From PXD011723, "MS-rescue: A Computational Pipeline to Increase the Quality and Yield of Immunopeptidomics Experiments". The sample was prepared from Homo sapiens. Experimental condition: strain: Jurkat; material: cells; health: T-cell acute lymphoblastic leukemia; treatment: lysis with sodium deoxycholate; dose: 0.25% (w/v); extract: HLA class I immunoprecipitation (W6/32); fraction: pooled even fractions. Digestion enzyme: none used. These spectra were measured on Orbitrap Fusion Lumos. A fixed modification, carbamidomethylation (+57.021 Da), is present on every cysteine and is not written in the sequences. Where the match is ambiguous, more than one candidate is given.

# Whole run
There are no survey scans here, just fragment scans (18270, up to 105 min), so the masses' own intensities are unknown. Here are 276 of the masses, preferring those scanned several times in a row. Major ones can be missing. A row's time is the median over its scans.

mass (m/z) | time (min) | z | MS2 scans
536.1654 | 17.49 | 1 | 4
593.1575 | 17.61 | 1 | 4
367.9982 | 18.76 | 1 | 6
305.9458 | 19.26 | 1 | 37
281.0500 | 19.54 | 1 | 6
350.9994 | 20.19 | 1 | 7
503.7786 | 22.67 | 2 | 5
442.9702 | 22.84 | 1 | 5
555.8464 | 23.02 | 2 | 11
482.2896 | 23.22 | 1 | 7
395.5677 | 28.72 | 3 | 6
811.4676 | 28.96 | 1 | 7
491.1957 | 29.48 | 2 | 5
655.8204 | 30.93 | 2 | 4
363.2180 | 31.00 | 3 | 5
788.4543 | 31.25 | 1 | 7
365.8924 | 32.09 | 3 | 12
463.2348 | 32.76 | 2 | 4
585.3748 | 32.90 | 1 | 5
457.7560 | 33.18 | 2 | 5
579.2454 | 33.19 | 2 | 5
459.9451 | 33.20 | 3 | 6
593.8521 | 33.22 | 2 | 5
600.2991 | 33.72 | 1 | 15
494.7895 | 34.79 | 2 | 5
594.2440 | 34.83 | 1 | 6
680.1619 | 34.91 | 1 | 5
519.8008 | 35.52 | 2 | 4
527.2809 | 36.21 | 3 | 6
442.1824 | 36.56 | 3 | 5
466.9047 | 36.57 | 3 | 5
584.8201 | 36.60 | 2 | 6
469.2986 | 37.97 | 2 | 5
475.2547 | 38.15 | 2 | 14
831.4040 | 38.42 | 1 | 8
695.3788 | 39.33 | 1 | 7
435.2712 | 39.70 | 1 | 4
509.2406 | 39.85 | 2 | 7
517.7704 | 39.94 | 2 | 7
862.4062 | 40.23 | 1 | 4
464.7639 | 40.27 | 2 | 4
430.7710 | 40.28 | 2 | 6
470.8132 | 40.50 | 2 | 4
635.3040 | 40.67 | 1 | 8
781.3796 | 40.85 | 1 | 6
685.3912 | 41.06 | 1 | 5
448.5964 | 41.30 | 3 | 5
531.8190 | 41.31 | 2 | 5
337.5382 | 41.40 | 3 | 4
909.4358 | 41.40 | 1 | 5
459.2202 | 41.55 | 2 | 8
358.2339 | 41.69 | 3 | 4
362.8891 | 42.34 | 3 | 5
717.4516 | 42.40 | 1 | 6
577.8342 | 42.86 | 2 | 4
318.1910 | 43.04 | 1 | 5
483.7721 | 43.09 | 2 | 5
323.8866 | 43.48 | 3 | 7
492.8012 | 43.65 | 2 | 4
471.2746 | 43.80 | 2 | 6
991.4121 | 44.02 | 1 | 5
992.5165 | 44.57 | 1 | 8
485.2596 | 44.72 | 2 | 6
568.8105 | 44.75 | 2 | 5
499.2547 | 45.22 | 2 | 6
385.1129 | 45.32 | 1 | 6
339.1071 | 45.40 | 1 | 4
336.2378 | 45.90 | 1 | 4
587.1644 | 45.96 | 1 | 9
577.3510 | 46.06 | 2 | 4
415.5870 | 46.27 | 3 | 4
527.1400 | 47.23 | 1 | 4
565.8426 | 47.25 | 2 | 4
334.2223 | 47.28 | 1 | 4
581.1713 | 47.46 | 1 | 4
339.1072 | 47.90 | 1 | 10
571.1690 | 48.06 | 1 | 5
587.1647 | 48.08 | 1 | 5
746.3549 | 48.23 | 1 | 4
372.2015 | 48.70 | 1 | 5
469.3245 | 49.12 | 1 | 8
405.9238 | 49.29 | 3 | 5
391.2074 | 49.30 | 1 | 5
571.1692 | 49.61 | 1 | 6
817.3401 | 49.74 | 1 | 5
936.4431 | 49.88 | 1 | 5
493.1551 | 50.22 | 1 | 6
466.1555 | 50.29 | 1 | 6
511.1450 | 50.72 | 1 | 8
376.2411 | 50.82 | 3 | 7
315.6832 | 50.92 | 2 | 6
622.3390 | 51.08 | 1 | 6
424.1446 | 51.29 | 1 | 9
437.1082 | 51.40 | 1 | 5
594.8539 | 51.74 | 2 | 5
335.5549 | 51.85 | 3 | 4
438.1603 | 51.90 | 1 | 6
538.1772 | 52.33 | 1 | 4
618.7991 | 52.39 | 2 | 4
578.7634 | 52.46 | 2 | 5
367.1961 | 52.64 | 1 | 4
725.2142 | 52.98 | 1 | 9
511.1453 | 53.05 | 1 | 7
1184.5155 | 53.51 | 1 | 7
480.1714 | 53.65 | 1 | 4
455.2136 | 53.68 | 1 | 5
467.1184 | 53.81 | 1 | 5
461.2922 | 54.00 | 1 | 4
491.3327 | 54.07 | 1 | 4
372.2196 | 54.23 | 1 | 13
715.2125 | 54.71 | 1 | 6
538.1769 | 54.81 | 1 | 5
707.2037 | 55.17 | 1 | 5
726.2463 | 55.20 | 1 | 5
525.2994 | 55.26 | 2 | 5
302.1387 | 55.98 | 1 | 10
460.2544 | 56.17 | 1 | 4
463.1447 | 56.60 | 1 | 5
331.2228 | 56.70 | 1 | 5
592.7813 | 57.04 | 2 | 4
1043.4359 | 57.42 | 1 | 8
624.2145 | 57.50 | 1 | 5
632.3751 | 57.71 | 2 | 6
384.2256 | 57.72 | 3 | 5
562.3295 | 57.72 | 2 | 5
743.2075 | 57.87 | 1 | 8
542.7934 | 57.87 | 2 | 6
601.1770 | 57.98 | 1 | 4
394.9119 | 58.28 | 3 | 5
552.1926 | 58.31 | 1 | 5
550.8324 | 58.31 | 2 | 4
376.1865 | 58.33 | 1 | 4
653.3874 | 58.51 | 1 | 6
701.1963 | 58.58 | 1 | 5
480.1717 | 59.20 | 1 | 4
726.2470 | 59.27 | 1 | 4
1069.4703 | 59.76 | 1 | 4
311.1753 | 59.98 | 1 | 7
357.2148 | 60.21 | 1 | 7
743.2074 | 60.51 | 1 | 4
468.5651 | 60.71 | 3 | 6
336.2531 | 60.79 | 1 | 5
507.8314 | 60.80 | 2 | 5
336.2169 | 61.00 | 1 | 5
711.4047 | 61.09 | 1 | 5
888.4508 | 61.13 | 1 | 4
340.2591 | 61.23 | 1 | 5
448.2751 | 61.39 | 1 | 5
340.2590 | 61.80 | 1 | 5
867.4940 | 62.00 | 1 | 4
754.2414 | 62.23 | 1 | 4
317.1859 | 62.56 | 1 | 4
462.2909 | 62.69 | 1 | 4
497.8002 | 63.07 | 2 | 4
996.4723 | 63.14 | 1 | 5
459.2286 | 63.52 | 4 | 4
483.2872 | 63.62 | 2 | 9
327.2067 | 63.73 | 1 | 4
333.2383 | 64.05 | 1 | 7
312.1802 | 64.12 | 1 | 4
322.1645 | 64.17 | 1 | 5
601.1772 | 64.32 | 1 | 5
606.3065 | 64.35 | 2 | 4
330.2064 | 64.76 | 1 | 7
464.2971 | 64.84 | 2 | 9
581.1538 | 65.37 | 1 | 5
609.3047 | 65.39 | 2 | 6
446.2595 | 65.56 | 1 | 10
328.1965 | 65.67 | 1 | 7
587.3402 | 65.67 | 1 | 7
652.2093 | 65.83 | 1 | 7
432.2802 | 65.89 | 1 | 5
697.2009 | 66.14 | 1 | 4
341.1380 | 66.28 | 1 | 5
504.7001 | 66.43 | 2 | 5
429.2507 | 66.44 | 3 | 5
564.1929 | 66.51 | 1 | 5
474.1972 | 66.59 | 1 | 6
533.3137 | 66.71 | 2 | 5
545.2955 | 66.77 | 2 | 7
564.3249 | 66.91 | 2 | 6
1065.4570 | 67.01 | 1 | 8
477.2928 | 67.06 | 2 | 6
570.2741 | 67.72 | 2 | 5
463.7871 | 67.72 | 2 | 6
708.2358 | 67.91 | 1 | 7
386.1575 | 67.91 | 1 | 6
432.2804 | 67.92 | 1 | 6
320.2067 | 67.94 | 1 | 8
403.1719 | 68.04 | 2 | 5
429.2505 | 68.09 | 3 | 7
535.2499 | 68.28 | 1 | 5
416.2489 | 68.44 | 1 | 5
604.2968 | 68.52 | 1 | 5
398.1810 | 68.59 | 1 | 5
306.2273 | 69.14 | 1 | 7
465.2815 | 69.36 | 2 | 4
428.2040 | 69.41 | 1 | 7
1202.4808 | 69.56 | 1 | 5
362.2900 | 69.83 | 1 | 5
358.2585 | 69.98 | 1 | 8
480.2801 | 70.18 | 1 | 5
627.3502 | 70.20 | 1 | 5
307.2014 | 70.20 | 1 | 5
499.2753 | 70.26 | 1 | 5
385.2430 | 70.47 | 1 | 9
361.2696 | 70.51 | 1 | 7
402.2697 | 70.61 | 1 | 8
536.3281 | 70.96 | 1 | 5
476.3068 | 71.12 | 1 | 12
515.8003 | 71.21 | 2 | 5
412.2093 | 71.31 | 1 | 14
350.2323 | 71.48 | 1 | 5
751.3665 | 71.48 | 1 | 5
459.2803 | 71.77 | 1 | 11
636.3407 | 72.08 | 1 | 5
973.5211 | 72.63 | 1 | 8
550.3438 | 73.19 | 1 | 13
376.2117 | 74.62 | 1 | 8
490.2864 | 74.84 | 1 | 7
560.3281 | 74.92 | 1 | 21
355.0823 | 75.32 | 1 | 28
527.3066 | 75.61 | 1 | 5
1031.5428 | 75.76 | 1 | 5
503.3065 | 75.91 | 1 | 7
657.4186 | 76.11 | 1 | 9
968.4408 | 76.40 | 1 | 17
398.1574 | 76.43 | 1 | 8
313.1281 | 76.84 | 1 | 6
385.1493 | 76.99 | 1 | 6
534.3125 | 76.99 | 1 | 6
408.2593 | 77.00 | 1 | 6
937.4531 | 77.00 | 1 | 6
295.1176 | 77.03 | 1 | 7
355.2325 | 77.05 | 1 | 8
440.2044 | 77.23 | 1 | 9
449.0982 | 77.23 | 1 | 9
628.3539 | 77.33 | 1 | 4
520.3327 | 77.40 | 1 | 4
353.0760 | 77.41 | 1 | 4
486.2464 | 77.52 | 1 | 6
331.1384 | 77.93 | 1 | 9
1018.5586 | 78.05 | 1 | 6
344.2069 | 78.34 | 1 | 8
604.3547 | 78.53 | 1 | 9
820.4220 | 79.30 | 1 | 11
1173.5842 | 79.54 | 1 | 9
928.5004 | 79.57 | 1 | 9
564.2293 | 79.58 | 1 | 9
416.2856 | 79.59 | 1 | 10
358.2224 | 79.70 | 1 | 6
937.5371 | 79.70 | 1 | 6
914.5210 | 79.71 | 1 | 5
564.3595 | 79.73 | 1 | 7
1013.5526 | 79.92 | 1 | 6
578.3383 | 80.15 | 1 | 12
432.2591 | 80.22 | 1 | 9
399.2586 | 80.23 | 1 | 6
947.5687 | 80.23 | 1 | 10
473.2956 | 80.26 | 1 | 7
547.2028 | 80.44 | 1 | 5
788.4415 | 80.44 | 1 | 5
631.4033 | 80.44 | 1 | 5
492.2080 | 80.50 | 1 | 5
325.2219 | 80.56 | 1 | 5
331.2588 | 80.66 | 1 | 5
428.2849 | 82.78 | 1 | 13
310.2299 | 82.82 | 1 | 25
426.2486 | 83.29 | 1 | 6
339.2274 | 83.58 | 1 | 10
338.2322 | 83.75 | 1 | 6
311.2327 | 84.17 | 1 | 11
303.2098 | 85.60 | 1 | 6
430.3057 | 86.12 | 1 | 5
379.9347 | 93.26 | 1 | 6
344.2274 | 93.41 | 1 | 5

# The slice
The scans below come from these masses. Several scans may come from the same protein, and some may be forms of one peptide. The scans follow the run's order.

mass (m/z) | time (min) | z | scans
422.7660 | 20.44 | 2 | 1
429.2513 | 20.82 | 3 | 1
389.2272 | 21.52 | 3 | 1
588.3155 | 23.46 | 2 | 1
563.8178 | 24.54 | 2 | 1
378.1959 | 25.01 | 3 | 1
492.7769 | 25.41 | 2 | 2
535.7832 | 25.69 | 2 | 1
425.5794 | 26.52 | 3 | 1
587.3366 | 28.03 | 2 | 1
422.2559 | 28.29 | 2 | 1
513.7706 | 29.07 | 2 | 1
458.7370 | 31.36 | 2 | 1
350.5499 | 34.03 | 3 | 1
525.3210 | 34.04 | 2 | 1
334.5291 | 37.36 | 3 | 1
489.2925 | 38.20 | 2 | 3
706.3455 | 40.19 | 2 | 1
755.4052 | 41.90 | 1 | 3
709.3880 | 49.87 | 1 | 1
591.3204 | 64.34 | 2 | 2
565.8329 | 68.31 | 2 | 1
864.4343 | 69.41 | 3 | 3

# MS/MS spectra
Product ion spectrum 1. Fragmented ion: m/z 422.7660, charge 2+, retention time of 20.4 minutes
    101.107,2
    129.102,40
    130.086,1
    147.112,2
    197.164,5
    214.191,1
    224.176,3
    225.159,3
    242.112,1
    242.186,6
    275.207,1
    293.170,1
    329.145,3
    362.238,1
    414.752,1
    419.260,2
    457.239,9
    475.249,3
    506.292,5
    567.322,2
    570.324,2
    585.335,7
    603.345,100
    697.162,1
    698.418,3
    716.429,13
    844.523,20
Peptide: KLPSGSKK (prob. 0.99)
From: Large ribosomal subunit protein uL2 (RPL8, P62917)
Assigned peaks:
- a1, 101.11
- y1-H2O, 129.10
- y1-NH3, 130.09
- y1, 147.11
- a2, 214.19
- b2-H2O, 224.18
- b2-NH3, 225.16
- int(PSG), 242.11
- b2, 242.19
- y2, 275.21
- y6-H2O(2+), 293.17
- int(PSGS), 329.15
- y3, 362.24
- y4, 419.26
- int(PSGSK), 457.24
- y5, 506.29
- b6, 570.32
- y6-H2O, 585.34
- y6, 603.35
- b7, 698.42
- y7, 716.43
- prec, 844.52

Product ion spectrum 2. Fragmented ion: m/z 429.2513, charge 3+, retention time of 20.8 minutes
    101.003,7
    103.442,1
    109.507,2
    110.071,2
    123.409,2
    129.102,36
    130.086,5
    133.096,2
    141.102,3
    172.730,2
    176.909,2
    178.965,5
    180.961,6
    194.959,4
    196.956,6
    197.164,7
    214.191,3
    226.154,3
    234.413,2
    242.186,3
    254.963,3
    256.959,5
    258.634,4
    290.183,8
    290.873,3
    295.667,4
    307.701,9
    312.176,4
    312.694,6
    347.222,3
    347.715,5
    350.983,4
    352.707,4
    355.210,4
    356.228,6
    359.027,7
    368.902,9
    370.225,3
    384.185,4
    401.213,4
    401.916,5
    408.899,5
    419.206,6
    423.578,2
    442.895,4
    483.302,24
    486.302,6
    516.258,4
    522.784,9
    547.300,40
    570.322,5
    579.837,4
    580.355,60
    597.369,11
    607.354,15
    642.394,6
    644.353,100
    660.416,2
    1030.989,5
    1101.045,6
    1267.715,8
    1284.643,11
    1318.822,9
Peptide: KIKNGTPPM(ox)RK (prob. 0.90)
From: Splicing factor 3B subunit 1 (SF3B1, O75533)
Assigned peaks:
- y1-H2O, 129.10
- y1-NH3, 130.09
- a2, 214.19
- b2, 242.19
- b6-H2O(2+), 312.69
- int(IKN), 356.23
- b7(2+), 370.23
- int(KNGT), 401.21
- prec-NH3(3+), 423.58
- y4-CH4SO, 483.30
- y9(2+), 522.78
- y4, 547.30
- b10(2+), 570.32
- y5-CH4SO, 580.36
- b6, 642.39
- y5, 644.35

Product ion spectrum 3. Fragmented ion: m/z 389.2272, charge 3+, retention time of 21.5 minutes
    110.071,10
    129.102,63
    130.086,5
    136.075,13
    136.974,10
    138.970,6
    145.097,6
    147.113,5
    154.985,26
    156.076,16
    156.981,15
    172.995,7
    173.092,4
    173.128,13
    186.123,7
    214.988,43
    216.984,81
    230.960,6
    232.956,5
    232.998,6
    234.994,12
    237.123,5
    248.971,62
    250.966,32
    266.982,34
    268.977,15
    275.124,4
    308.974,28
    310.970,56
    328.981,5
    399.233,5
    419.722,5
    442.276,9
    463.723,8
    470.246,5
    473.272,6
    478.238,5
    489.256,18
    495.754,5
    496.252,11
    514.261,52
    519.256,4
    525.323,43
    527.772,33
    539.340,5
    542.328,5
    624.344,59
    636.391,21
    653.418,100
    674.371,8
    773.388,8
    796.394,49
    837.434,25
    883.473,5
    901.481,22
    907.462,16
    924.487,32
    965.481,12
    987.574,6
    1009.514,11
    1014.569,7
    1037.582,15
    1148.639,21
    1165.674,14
Peptide: KLKGDYRTGK (prob. 0.99)
From: Midasin (MDN1, Q9NU22)
Assigned peaks:
- y1-H2O, 129.10
- y1-NH3, 130.09
- imm. Y, 136.08
- y1, 147.11
- y2-H2O, 186.12
- b5, 542.33
- y5, 624.34
- y7, 796.39
- y8-NH3, 907.46
- y8, 924.49
- prec, 1165.67

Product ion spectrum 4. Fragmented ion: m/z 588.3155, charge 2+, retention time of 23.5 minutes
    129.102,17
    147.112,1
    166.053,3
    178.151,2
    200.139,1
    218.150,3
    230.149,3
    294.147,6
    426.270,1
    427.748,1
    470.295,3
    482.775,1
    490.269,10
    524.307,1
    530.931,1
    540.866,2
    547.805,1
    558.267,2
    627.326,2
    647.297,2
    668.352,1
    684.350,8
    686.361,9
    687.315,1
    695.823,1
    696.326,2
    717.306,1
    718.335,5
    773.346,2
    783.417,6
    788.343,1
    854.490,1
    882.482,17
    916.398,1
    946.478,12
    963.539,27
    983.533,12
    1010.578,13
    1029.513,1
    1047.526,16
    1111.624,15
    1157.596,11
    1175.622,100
Peptide: KTYVGHPVKM(ox) (prob. 0.99)
From: Protocadherin Fat 1 (FAT1, Q14517)
Assigned peaks:
- y1, 166.05
- b2, 230.15
- y2, 294.15
- y4-CH4SO, 426.27
- y4, 490.27
- y5, 627.33
- b6-H2O, 668.35
- y6, 684.35
- b6, 686.36
- b7, 783.42
- a8, 854.49
- b8, 882.48
- y8, 946.48
- y9-CH4SO, 983.53
- b9, 1010.58
- y9-H2O, 1029.51
- y9, 1047.53
- prec, 1175.62

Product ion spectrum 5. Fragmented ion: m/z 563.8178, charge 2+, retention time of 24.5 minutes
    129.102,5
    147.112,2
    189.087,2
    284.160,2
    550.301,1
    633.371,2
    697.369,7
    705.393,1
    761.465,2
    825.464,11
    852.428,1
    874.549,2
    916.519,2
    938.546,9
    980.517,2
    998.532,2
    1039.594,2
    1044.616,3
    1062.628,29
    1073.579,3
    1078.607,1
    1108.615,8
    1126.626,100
Peptide: STIKFQM(ox)KK (prob. 0.99)
From: Large ribosomal subunit protein uL1 (RPL10A, P62906)
Assigned peaks:
- y1-H2O, 129.10
- y1, 147.11
- b2, 189.09
- b3-H2O, 284.16
- y4, 550.30
- y5-CH4SO, 633.37
- y5, 697.37
- b6, 705.39
- y6-CH4SO, 761.47
- y6, 825.46
- b7, 852.43
- y7-CH4SO, 874.55
- b8-CH4SO, 916.52
- y7, 938.55
- b8, 980.52
- y8, 1039.59
- prec, 1126.63

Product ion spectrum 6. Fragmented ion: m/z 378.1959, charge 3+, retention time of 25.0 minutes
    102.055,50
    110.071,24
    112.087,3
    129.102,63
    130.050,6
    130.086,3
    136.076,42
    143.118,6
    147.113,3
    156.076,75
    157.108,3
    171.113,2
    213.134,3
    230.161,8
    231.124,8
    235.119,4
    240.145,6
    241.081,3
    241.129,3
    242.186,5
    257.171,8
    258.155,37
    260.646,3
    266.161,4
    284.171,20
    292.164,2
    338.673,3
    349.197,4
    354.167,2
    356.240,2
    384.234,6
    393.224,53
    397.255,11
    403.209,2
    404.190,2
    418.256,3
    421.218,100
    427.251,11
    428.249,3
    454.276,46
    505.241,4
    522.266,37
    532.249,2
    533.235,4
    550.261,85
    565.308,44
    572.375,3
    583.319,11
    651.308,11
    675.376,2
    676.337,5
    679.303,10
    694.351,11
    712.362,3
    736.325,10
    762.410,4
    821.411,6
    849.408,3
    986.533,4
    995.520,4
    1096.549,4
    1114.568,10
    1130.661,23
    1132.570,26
Peptide: RTYEEGLKH (prob. 0.99)
From: Stress-induced-phosphoprotein 1 (STIP1, P31948)
Assigned peaks:
- imm. E, 102.06
- imm. H, 110.07
- imm. R-NH3, 112.09
- imm. Y, 136.08
- int(GL-CO), 143.12
- y1, 156.08
- int(GL), 171.11
- a2, 230.16
- b2-H2O, 240.15
- b2-NH3, 241.13
- int(LK), 242.19
- b2, 258.16
- y2-H2O, 266.16
- y2, 284.17
- y5(2+), 292.16
- a3, 393.22
- y3, 397.26
- b3-H2O, 403.21
- b3-NH3, 404.19
- b3, 421.22
- int(EGLK), 428.25
- y4, 454.28
- a4, 522.27
- b4-H2O, 532.25
- b4-NH3, 533.24
- b4, 550.26
- y5-H2O, 565.31
- y5, 583.32
- a5, 651.31
- b5, 679.30
- y6-H2O, 694.35
- y6, 712.36
- b6, 736.33
- a7, 821.41
- b7, 849.41
- prec, 1132.57

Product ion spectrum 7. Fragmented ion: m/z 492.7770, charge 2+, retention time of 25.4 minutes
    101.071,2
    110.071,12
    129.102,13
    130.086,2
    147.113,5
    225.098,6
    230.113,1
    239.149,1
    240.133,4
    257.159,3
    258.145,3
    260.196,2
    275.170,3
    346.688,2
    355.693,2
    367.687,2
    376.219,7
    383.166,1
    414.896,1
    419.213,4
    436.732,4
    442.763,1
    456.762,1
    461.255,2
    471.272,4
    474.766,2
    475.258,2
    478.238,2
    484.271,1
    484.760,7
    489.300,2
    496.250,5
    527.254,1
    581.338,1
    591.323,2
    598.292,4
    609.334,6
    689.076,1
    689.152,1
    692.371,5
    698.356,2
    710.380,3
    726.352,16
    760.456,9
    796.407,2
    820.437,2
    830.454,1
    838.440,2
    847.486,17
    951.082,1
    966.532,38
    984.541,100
Peptide: HSGTIITQK (prob. 0.99)
From: Protocadherin Fat 1 (FAT1, Q14517)
Assigned peaks:
- imm. Q, 101.07
- imm. H, 110.07
- y1-H2O, 129.10
- y1-NH3, 130.09
- y1, 147.11
- b2, 225.10
- y2-H2O, 257.16
- y2-NH3, 258.15
- y2, 275.17
- b7-H2O(2+), 346.69
- b7(2+), 355.69
- y3, 376.22
- b4, 383.17
- b5-H2O, 478.24
- y4, 489.30
- b5, 496.25
- a6, 581.34
- b6-H2O, 591.32
- b6, 609.33
- b7-H2O, 692.37
- b7, 710.38
- y7, 760.46
- b8-H2O, 820.44
- y8-NH3, 830.45
- b8, 838.44
- y8, 847.49
- prec, 984.54

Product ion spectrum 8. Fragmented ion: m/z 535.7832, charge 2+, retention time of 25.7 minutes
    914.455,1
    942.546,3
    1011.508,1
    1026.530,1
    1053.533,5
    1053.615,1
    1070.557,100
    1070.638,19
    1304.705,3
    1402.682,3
Peptide: RSYVTTSTR (prob. 0.60)
From: Vimentin (VIM, P08670), if the peptide is right
Assigned peaks:
- y8, 914.46
- prec, 1070.56

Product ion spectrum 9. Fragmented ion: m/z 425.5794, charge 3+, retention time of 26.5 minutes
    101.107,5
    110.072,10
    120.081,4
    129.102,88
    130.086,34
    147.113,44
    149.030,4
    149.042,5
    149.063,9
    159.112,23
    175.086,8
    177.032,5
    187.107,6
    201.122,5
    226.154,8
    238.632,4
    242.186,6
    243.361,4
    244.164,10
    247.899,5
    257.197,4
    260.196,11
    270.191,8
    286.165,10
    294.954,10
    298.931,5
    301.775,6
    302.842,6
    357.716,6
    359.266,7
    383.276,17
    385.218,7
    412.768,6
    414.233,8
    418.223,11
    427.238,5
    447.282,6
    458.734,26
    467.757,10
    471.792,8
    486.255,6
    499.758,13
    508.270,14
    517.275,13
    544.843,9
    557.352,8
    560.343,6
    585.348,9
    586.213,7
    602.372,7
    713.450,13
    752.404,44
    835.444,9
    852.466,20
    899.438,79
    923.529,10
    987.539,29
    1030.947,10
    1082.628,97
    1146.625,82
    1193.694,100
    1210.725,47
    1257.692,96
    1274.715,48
Peptide: KLRQENM(ox)VLK (prob. 0.99)
From: Sterol regulatory element-binding protein 2 (SREBF2, Q12772)
Assigned peaks:
- a1, 101.11
- y1-H2O, 129.10
- y1-NH3, 130.09
- y1, 147.11
- b2, 242.19
- y2, 260.20
- y3, 359.27
- b6(2+), 385.22
- b7(2+), 458.73
- b8-NH3(2+), 499.76
- b8(2+), 508.27
- y8(2+), 517.28
- b6-NH3, 752.40
- b7-CH4SO, 852.47
- b7-NH3, 899.44
- y9-CH4SO, 1082.63
- y9, 1146.63
- prec, 1274.72

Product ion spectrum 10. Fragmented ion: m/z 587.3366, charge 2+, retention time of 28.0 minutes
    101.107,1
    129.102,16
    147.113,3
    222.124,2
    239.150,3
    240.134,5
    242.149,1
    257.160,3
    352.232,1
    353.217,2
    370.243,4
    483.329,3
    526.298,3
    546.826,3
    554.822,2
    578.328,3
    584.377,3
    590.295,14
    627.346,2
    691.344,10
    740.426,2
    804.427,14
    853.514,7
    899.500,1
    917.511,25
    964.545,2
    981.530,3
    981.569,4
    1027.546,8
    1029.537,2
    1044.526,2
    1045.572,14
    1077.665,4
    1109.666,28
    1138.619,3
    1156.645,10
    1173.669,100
Peptide: KQILTPM(ox)AQK (prob. 0.99)
From: Pumilio homolog 3 (PUM3, Q15397)
Assigned peaks:
- a1, 101.11
- y1-H2O, 129.10
- y1, 147.11
- b2-H2O, 239.15
- b2-NH3, 240.13
- b2, 257.16
- b3-H2O, 352.23
- b3-NH3, 353.22
- b3, 370.24
- b4, 483.33
- y5-CH4SO, 526.30
- prec-H2O(2+), 578.33
- b5, 584.38
- y5, 590.30
- y6-CH4SO, 627.35
- y6, 691.34
- y7-CH4SO, 740.43
- y7, 804.43
- y8-CH4SO, 853.51
- b8, 899.50
- y8, 917.51
- y9-CH4SO, 981.57
- y9, 1045.57
- prec, 1173.67

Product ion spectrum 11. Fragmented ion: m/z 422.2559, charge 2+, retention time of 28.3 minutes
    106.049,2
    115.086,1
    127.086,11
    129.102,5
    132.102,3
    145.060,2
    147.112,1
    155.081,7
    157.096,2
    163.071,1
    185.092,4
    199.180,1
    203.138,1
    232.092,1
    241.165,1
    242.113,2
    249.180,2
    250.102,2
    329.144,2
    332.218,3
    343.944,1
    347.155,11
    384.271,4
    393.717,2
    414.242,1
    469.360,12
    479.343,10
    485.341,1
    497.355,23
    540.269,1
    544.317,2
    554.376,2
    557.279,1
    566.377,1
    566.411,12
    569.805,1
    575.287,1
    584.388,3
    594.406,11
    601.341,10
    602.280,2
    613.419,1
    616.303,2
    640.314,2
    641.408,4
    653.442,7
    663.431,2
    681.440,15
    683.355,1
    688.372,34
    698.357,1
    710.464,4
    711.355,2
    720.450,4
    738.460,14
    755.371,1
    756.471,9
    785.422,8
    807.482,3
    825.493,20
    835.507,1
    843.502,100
Peptide: RVKLPSGS (prob. 0.99)
From: Large ribosomal subunit protein uL2 (RPL8, P62917)
Assigned peaks:
- y1, 106.05
- y2-H2O, 145.06
- y2, 163.07
- y3-H2O, 232.09
- int(PSG), 242.11
- b4(2+), 249.18
- y3, 250.10
- y4-H2O, 329.14
- b6-H2O(2+), 332.22
- y4, 347.16
- b3, 384.27
- a4, 469.36
- b4-H2O, 479.34
- b4, 497.36
- a5, 566.41
- b5, 594.41
- a6, 653.44
- b6-H2O, 663.43
- b6, 681.44
- a7, 710.46
- b7-H2O, 720.45
- b7, 738.46
- prec, 843.50

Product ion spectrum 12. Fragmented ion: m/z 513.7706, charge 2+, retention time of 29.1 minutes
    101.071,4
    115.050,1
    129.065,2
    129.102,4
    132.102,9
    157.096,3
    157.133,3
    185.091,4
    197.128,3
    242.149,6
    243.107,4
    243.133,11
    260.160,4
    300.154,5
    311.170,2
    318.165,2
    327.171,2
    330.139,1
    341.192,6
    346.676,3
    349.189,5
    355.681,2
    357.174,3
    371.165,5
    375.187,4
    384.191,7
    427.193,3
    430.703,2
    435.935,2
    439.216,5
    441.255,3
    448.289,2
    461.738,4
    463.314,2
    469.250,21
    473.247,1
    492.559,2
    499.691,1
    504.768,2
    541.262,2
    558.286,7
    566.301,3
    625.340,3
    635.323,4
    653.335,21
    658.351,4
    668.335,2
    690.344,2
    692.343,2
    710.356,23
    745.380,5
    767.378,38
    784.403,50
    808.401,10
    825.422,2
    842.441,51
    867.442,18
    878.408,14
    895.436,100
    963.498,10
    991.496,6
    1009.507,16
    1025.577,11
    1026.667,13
Peptide: SPRQPSGGQI (prob. 0.99)
From: AT-rich interactive domain-containing protein 1A (ARID1A, O14497)
Assigned peaks:
- imm. Q, 101.07
- int(GG), 115.05
- y1, 132.10
- a2, 157.10
- b2, 185.09
- y2-H2O, 242.15
- int(GGQ), 243.11
- y2-NH3, 243.13
- y2, 260.16
- y3-NH3, 300.15
- b6-H2O(2+), 318.17
- b6(2+), 327.17
- int(SGGQ), 330.14
- b3, 341.19
- b7-H2O(2+), 346.68
- b7(2+), 355.68
- y4-NH3, 357.17
- b8-H2O(2+), 375.19
- b8(2+), 384.19
- int(PSGGQ), 427.19
- b9-H2O(2+), 439.22
- a4, 441.26
- y9-NH3(2+), 461.74
- b4, 469.25
- prec-H2O(2+), 504.77
- y6-NH3, 541.26
- y6, 558.29
- b5, 566.30
- a6, 625.34
- b6-H2O, 635.32
- b6, 653.34
- y7-H2O, 668.34
- b7-H2O, 692.34
- b7, 710.36
- b8, 767.38
- y8-NH3, 825.42
- y8, 842.44
- a9, 867.44
- b9-NH3, 878.41
- b9, 895.44

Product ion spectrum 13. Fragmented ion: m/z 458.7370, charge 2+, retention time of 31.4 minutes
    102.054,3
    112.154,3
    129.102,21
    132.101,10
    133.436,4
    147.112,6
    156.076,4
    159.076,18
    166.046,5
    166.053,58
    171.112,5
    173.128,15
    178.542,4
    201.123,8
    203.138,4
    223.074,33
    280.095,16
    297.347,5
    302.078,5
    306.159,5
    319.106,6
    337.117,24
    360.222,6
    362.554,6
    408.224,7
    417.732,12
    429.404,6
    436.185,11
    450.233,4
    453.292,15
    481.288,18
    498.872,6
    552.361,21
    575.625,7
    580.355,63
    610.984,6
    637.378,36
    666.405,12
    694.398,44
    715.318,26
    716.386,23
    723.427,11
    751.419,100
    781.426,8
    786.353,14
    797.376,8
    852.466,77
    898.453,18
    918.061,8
Peptide: GPRGIVGGGM(ox) (prob. 0.99)
From: Ras GTPase-activating protein-binding protein 2 (G3BP2, Q9UN86)
Assigned peaks:
- y1-CH4SO, 102.05
- y2-CH4SO, 159.08
- y1, 166.05
- int(GI), 171.11
- y2, 223.07
- y3, 280.10
- y4-H2O, 319.11
- y4, 337.12
- y5, 436.19
- a5, 453.29
- b5, 481.29
- a6, 552.36
- b6, 580.36
- b7, 637.38
- a8, 666.41
- b8, 694.40
- a9, 723.43
- b9, 751.42

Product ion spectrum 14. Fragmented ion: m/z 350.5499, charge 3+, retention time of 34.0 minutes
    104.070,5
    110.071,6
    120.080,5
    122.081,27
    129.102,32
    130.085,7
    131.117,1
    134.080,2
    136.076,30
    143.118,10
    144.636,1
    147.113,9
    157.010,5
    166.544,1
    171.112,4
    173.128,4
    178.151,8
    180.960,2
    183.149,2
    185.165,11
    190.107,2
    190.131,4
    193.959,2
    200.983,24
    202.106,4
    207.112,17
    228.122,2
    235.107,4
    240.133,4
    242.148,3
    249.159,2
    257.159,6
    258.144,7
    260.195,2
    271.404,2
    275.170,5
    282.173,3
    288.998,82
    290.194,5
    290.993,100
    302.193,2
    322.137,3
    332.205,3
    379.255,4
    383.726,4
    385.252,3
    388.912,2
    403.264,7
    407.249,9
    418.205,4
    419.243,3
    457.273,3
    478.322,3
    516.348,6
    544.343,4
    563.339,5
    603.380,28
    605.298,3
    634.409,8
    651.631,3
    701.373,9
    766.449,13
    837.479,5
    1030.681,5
Peptide: IVAYSLKQK (prob. 0.99)
From: Schlafen family member 5 (SLFN5, Q08AF3)
Assigned peaks:
- y1-H2O, 129.10
- y1-NH3, 130.09
- imm. Y, 136.08
- y1, 147.11
- a2, 185.17
- y2-H2O, 257.16
- y2-NH3, 258.14
- y2, 275.17
- y5(2+), 302.19
- int(AYS), 322.14
- y6(2+), 383.73
- y3-H2O, 385.25
- y3, 403.26
- y7(2+), 419.24
- int(SLKQ), 457.27
- y4, 516.35
- y5, 603.38
- y6, 766.45
- y7, 837.48

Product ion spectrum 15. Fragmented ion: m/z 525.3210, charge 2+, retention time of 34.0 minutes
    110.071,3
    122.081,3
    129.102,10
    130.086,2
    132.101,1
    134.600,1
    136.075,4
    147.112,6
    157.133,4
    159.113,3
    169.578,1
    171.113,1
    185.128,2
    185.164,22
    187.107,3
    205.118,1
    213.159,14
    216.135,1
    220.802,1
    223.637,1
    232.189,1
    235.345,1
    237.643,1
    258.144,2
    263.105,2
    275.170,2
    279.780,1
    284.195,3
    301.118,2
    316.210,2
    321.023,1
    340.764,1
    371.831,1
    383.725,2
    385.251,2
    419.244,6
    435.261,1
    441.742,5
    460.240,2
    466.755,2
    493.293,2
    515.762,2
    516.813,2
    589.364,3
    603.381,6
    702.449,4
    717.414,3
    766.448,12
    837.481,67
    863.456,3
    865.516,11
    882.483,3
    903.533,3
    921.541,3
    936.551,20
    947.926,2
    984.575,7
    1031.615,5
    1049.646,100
The same neutral mass as scan 14, in a different charge state and at about the same time. The peaks in common include scan 14's y1, y2, y5, y6, y6(2+), y7 and y7(2+).
Peptide: IVAYSLKQK (prob. 0.99)
From: Schlafen family member 5 (SLFN5, Q08AF3)
Assigned peaks:
- y1-H2O, 129.10
- y1-NH3, 130.09
- imm. Y, 136.08
- y1, 147.11
- int(VA), 171.11
- a2, 185.16
- b2, 213.16
- y2-NH3, 258.14
- y2, 275.17
- b3, 284.20
- y6(2+), 383.73
- y7(2+), 419.24
- prec-NH3(2+), 516.81
- y5, 603.38
- y6, 766.45
- y7, 837.48
- b8, 903.53
- y8, 936.55

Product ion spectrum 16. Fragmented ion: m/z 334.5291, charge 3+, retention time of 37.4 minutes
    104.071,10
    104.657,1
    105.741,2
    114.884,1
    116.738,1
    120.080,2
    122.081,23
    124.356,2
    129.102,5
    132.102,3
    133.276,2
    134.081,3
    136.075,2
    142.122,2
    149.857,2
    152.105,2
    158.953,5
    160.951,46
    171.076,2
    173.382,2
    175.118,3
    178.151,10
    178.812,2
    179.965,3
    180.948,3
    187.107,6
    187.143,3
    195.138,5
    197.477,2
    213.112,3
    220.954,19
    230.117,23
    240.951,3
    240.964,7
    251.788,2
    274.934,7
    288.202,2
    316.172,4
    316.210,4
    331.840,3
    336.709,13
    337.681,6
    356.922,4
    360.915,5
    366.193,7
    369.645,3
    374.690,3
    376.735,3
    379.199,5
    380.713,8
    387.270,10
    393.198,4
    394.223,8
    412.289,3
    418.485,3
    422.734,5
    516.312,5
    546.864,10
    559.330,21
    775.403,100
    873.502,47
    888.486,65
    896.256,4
Peptide: LTDREVRL (prob. 0.99)
From: Rho-associated protein kinase 1 (ROCK1, Q13464) (or a close relative)
Assigned peaks:
- y1, 132.10
- a2, 187.14
- y2, 288.20
- y5(2+), 336.71
- y3, 387.27
- y6(2+), 394.22
- y4, 516.31
- y7, 888.49

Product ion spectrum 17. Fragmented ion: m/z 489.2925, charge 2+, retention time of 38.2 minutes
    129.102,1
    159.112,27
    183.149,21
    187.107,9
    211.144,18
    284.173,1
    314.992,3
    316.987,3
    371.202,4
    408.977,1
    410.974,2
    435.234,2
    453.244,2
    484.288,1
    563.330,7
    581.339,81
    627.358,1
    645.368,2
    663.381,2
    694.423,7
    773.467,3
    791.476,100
Peptide: SVPLPISHK (prob. 0.99)
From: Ubiquitin carboxyl-terminal hydrolase 11 (USP11, P51784)
Assigned peaks:
- y1-H2O, 129.10
- a2, 159.11
- int(PL-CO), 183.15
- b2, 187.11
- int(PL), 211.14
- y2, 284.17
- y3, 371.20
- int(PISH), 435.23
- y4, 484.29
- y5-H2O, 563.33
- y5, 581.34
- int(PLPISH), 645.37
- y7-H2O, 773.47
- y7, 791.48

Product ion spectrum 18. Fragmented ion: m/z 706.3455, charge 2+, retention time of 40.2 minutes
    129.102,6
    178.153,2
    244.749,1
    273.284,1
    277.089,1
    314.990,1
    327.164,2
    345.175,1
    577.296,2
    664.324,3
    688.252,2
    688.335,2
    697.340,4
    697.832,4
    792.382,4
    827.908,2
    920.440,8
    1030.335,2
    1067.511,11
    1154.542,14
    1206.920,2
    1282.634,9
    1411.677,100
Peptide: (ac)-SKSFQQSSLSRD (prob. 0.99)
From: Matrin-3 (MATR3, P43243)
Assigned peaks:
- b3-H2O, 327.16
- b3, 345.18
- y5, 577.30
- y6, 664.32
- prec-H2O(2+), 697.34
- prec-NH3(2+), 697.83
- y7, 792.38
- y8, 920.44
- y9, 1067.51
- y10, 1154.54
- y11, 1282.63
- prec, 1411.68

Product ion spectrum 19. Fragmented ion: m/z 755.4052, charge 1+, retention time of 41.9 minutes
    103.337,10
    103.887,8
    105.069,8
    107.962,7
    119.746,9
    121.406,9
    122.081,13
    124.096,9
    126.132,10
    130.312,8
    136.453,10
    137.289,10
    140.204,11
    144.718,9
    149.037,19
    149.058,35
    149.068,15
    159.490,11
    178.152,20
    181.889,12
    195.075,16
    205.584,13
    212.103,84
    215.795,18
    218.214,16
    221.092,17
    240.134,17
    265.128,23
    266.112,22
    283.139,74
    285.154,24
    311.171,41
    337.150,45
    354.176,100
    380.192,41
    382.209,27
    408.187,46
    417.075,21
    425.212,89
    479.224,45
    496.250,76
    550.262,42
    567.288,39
Peptide: NPAAAAAAV (prob. 0.99)
From: Ubiquitin carboxyl-terminal hydrolase 11 (USP11, P51784)
Assigned peaks:
- b2, 212.10
- int(PAA), 240.13
- b3, 283.14
- int(AAAA), 285.15
- int(PAAA), 311.17
- b4-NH3, 337.15
- b4, 354.18
- int(PAAAA), 382.21
- b5-NH3, 408.19
- b5, 425.21
- b6-NH3, 479.22
- b6, 496.25
- b7-NH3, 550.26
- b7, 567.29

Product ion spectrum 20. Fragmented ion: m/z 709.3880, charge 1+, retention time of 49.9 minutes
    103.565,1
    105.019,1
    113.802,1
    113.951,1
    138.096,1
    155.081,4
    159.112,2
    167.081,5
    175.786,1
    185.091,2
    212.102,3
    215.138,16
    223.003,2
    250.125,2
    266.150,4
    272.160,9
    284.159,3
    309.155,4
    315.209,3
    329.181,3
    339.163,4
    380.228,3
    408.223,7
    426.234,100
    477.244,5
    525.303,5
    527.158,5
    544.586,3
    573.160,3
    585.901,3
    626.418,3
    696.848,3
Peptide: SPVPPNV (prob. 0.65) / PSVPPAAA (prob. 0.10)
Assigned peaks under the best match:
- b2, 185.09
- int(PN), 212.10
- b3, 284.16
- int(PPN), 309.16
- y3, 329.18
- y4-H2O, 408.22
- y4, 426.23
- y5, 525.30

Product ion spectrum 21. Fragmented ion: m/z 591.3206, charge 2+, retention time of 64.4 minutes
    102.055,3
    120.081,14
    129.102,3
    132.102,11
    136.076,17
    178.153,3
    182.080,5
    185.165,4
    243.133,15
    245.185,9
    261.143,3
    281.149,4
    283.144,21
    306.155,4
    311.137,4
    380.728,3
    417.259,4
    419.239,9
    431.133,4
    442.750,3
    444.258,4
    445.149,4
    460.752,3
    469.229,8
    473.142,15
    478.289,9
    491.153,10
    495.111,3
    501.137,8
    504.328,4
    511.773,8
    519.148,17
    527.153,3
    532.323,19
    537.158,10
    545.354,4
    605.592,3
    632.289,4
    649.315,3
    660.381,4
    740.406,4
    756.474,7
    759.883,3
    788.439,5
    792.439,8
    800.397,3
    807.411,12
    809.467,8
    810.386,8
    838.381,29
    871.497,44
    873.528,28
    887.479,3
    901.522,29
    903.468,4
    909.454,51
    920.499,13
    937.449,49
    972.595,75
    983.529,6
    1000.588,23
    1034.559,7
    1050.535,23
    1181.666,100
Peptide: none found

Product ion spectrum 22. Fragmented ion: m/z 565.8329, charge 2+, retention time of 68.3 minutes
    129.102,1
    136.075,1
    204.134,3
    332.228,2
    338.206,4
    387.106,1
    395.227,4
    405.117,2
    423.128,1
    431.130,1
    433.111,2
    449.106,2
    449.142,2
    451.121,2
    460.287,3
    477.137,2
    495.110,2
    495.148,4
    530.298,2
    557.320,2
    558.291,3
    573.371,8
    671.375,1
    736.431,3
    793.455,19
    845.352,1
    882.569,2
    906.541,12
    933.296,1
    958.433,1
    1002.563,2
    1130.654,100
Peptide: (pyro)-QLLGYLQKGK (prob. 0.99)
From: Unhealthy ribosome biogenesis protein 2 homolog (URB2, Q14146)
Assigned peaks:
- y1-H2O, 129.10
- imm. Y, 136.08
- y2, 204.13
- y3, 332.23
- b3, 338.21
- b4, 395.23
- y4, 460.29
- a5, 530.30
- prec-NH3(2+), 557.32
- b5, 558.29
- y5, 573.37
- b6, 671.38
- y6, 736.43
- y7, 793.46
- y8, 906.54
- prec, 1130.65

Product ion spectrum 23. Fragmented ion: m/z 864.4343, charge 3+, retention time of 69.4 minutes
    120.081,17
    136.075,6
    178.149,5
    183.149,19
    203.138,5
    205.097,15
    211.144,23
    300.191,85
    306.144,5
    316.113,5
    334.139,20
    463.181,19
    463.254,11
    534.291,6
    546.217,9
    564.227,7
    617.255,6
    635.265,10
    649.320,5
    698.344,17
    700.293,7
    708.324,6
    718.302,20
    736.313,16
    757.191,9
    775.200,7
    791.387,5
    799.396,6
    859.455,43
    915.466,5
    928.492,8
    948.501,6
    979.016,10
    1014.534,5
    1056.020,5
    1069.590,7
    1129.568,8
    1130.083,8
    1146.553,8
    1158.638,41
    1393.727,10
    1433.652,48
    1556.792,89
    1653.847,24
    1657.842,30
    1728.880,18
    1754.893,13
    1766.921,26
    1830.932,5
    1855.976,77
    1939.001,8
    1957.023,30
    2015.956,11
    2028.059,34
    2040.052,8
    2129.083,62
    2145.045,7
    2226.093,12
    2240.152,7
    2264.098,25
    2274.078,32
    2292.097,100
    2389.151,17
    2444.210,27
Peptide: not identified

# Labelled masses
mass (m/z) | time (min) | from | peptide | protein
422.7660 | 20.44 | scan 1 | KLPSGSKK | RPL8
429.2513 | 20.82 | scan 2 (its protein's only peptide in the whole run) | KIKNGTPPM(ox)RK | SF3B1 (rests on one peptide)
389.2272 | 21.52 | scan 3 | KLKGDYRTGK | MDN1
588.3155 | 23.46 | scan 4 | KTYVGHPVKM(ox) | FAT1
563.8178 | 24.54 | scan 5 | STIKFQM(ox)KK | RPL10A
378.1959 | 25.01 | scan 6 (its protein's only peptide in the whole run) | RTYEEGLKH | STIP1 (rests on one peptide)
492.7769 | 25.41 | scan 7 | HSGTIITQK | FAT1
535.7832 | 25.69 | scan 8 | RSYVTTSTR (uncertain) | VIM, if the peptide is right
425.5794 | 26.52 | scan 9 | KLRQENM(ox)VLK | SREBF2
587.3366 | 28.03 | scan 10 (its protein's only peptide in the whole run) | KQILTPM(ox)AQK | PUM3 (rests on one peptide)
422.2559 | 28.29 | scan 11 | RVKLPSGS | RPL8
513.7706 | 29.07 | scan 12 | SPRQPSGGQI | ARID1A
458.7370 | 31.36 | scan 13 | GPRGIVGGGM(ox) | G3BP2
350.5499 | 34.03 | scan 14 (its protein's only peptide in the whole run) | IVAYSLKQK | SLFN5 (rests on one peptide)
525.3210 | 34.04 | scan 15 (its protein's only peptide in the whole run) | IVAYSLKQK | SLFN5 (rests on one peptide)
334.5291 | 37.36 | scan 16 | LTDREVRL | ROCK1 (or a close relative)
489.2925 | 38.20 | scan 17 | SVPLPISHK | USP11
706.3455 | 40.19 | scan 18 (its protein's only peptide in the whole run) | (ac)-SKSFQQSSLSRD | MATR3 (rests on one peptide)
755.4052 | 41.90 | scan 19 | NPAAAAAAV | USP11
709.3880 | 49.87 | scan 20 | SPVPPNV (uncertain) | -
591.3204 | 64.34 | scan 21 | unknown | -
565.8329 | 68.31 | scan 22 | (pyro)-QLLGYLQKGK | URB2
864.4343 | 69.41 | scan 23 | unknown | -

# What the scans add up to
- Scans 1 and 11: 2 peptides of Large ribosomal subunit protein uL2 (RPL8, P62917). These scans cover residues 147-156 of its 257 residues.
- Scans 4 and 7: 2 peptides of Protocadherin Fat 1 (FAT1, Q14517). These scans cover residues 50-59 and 1715-1723 of its 4588 residues.
- Scans 17 and 19: 2 peptides of Ubiquitin carboxyl-terminal hydrolase 11 (USP11, P51784). These scans cover residues 50-58 and 485-493 of its 963 residues.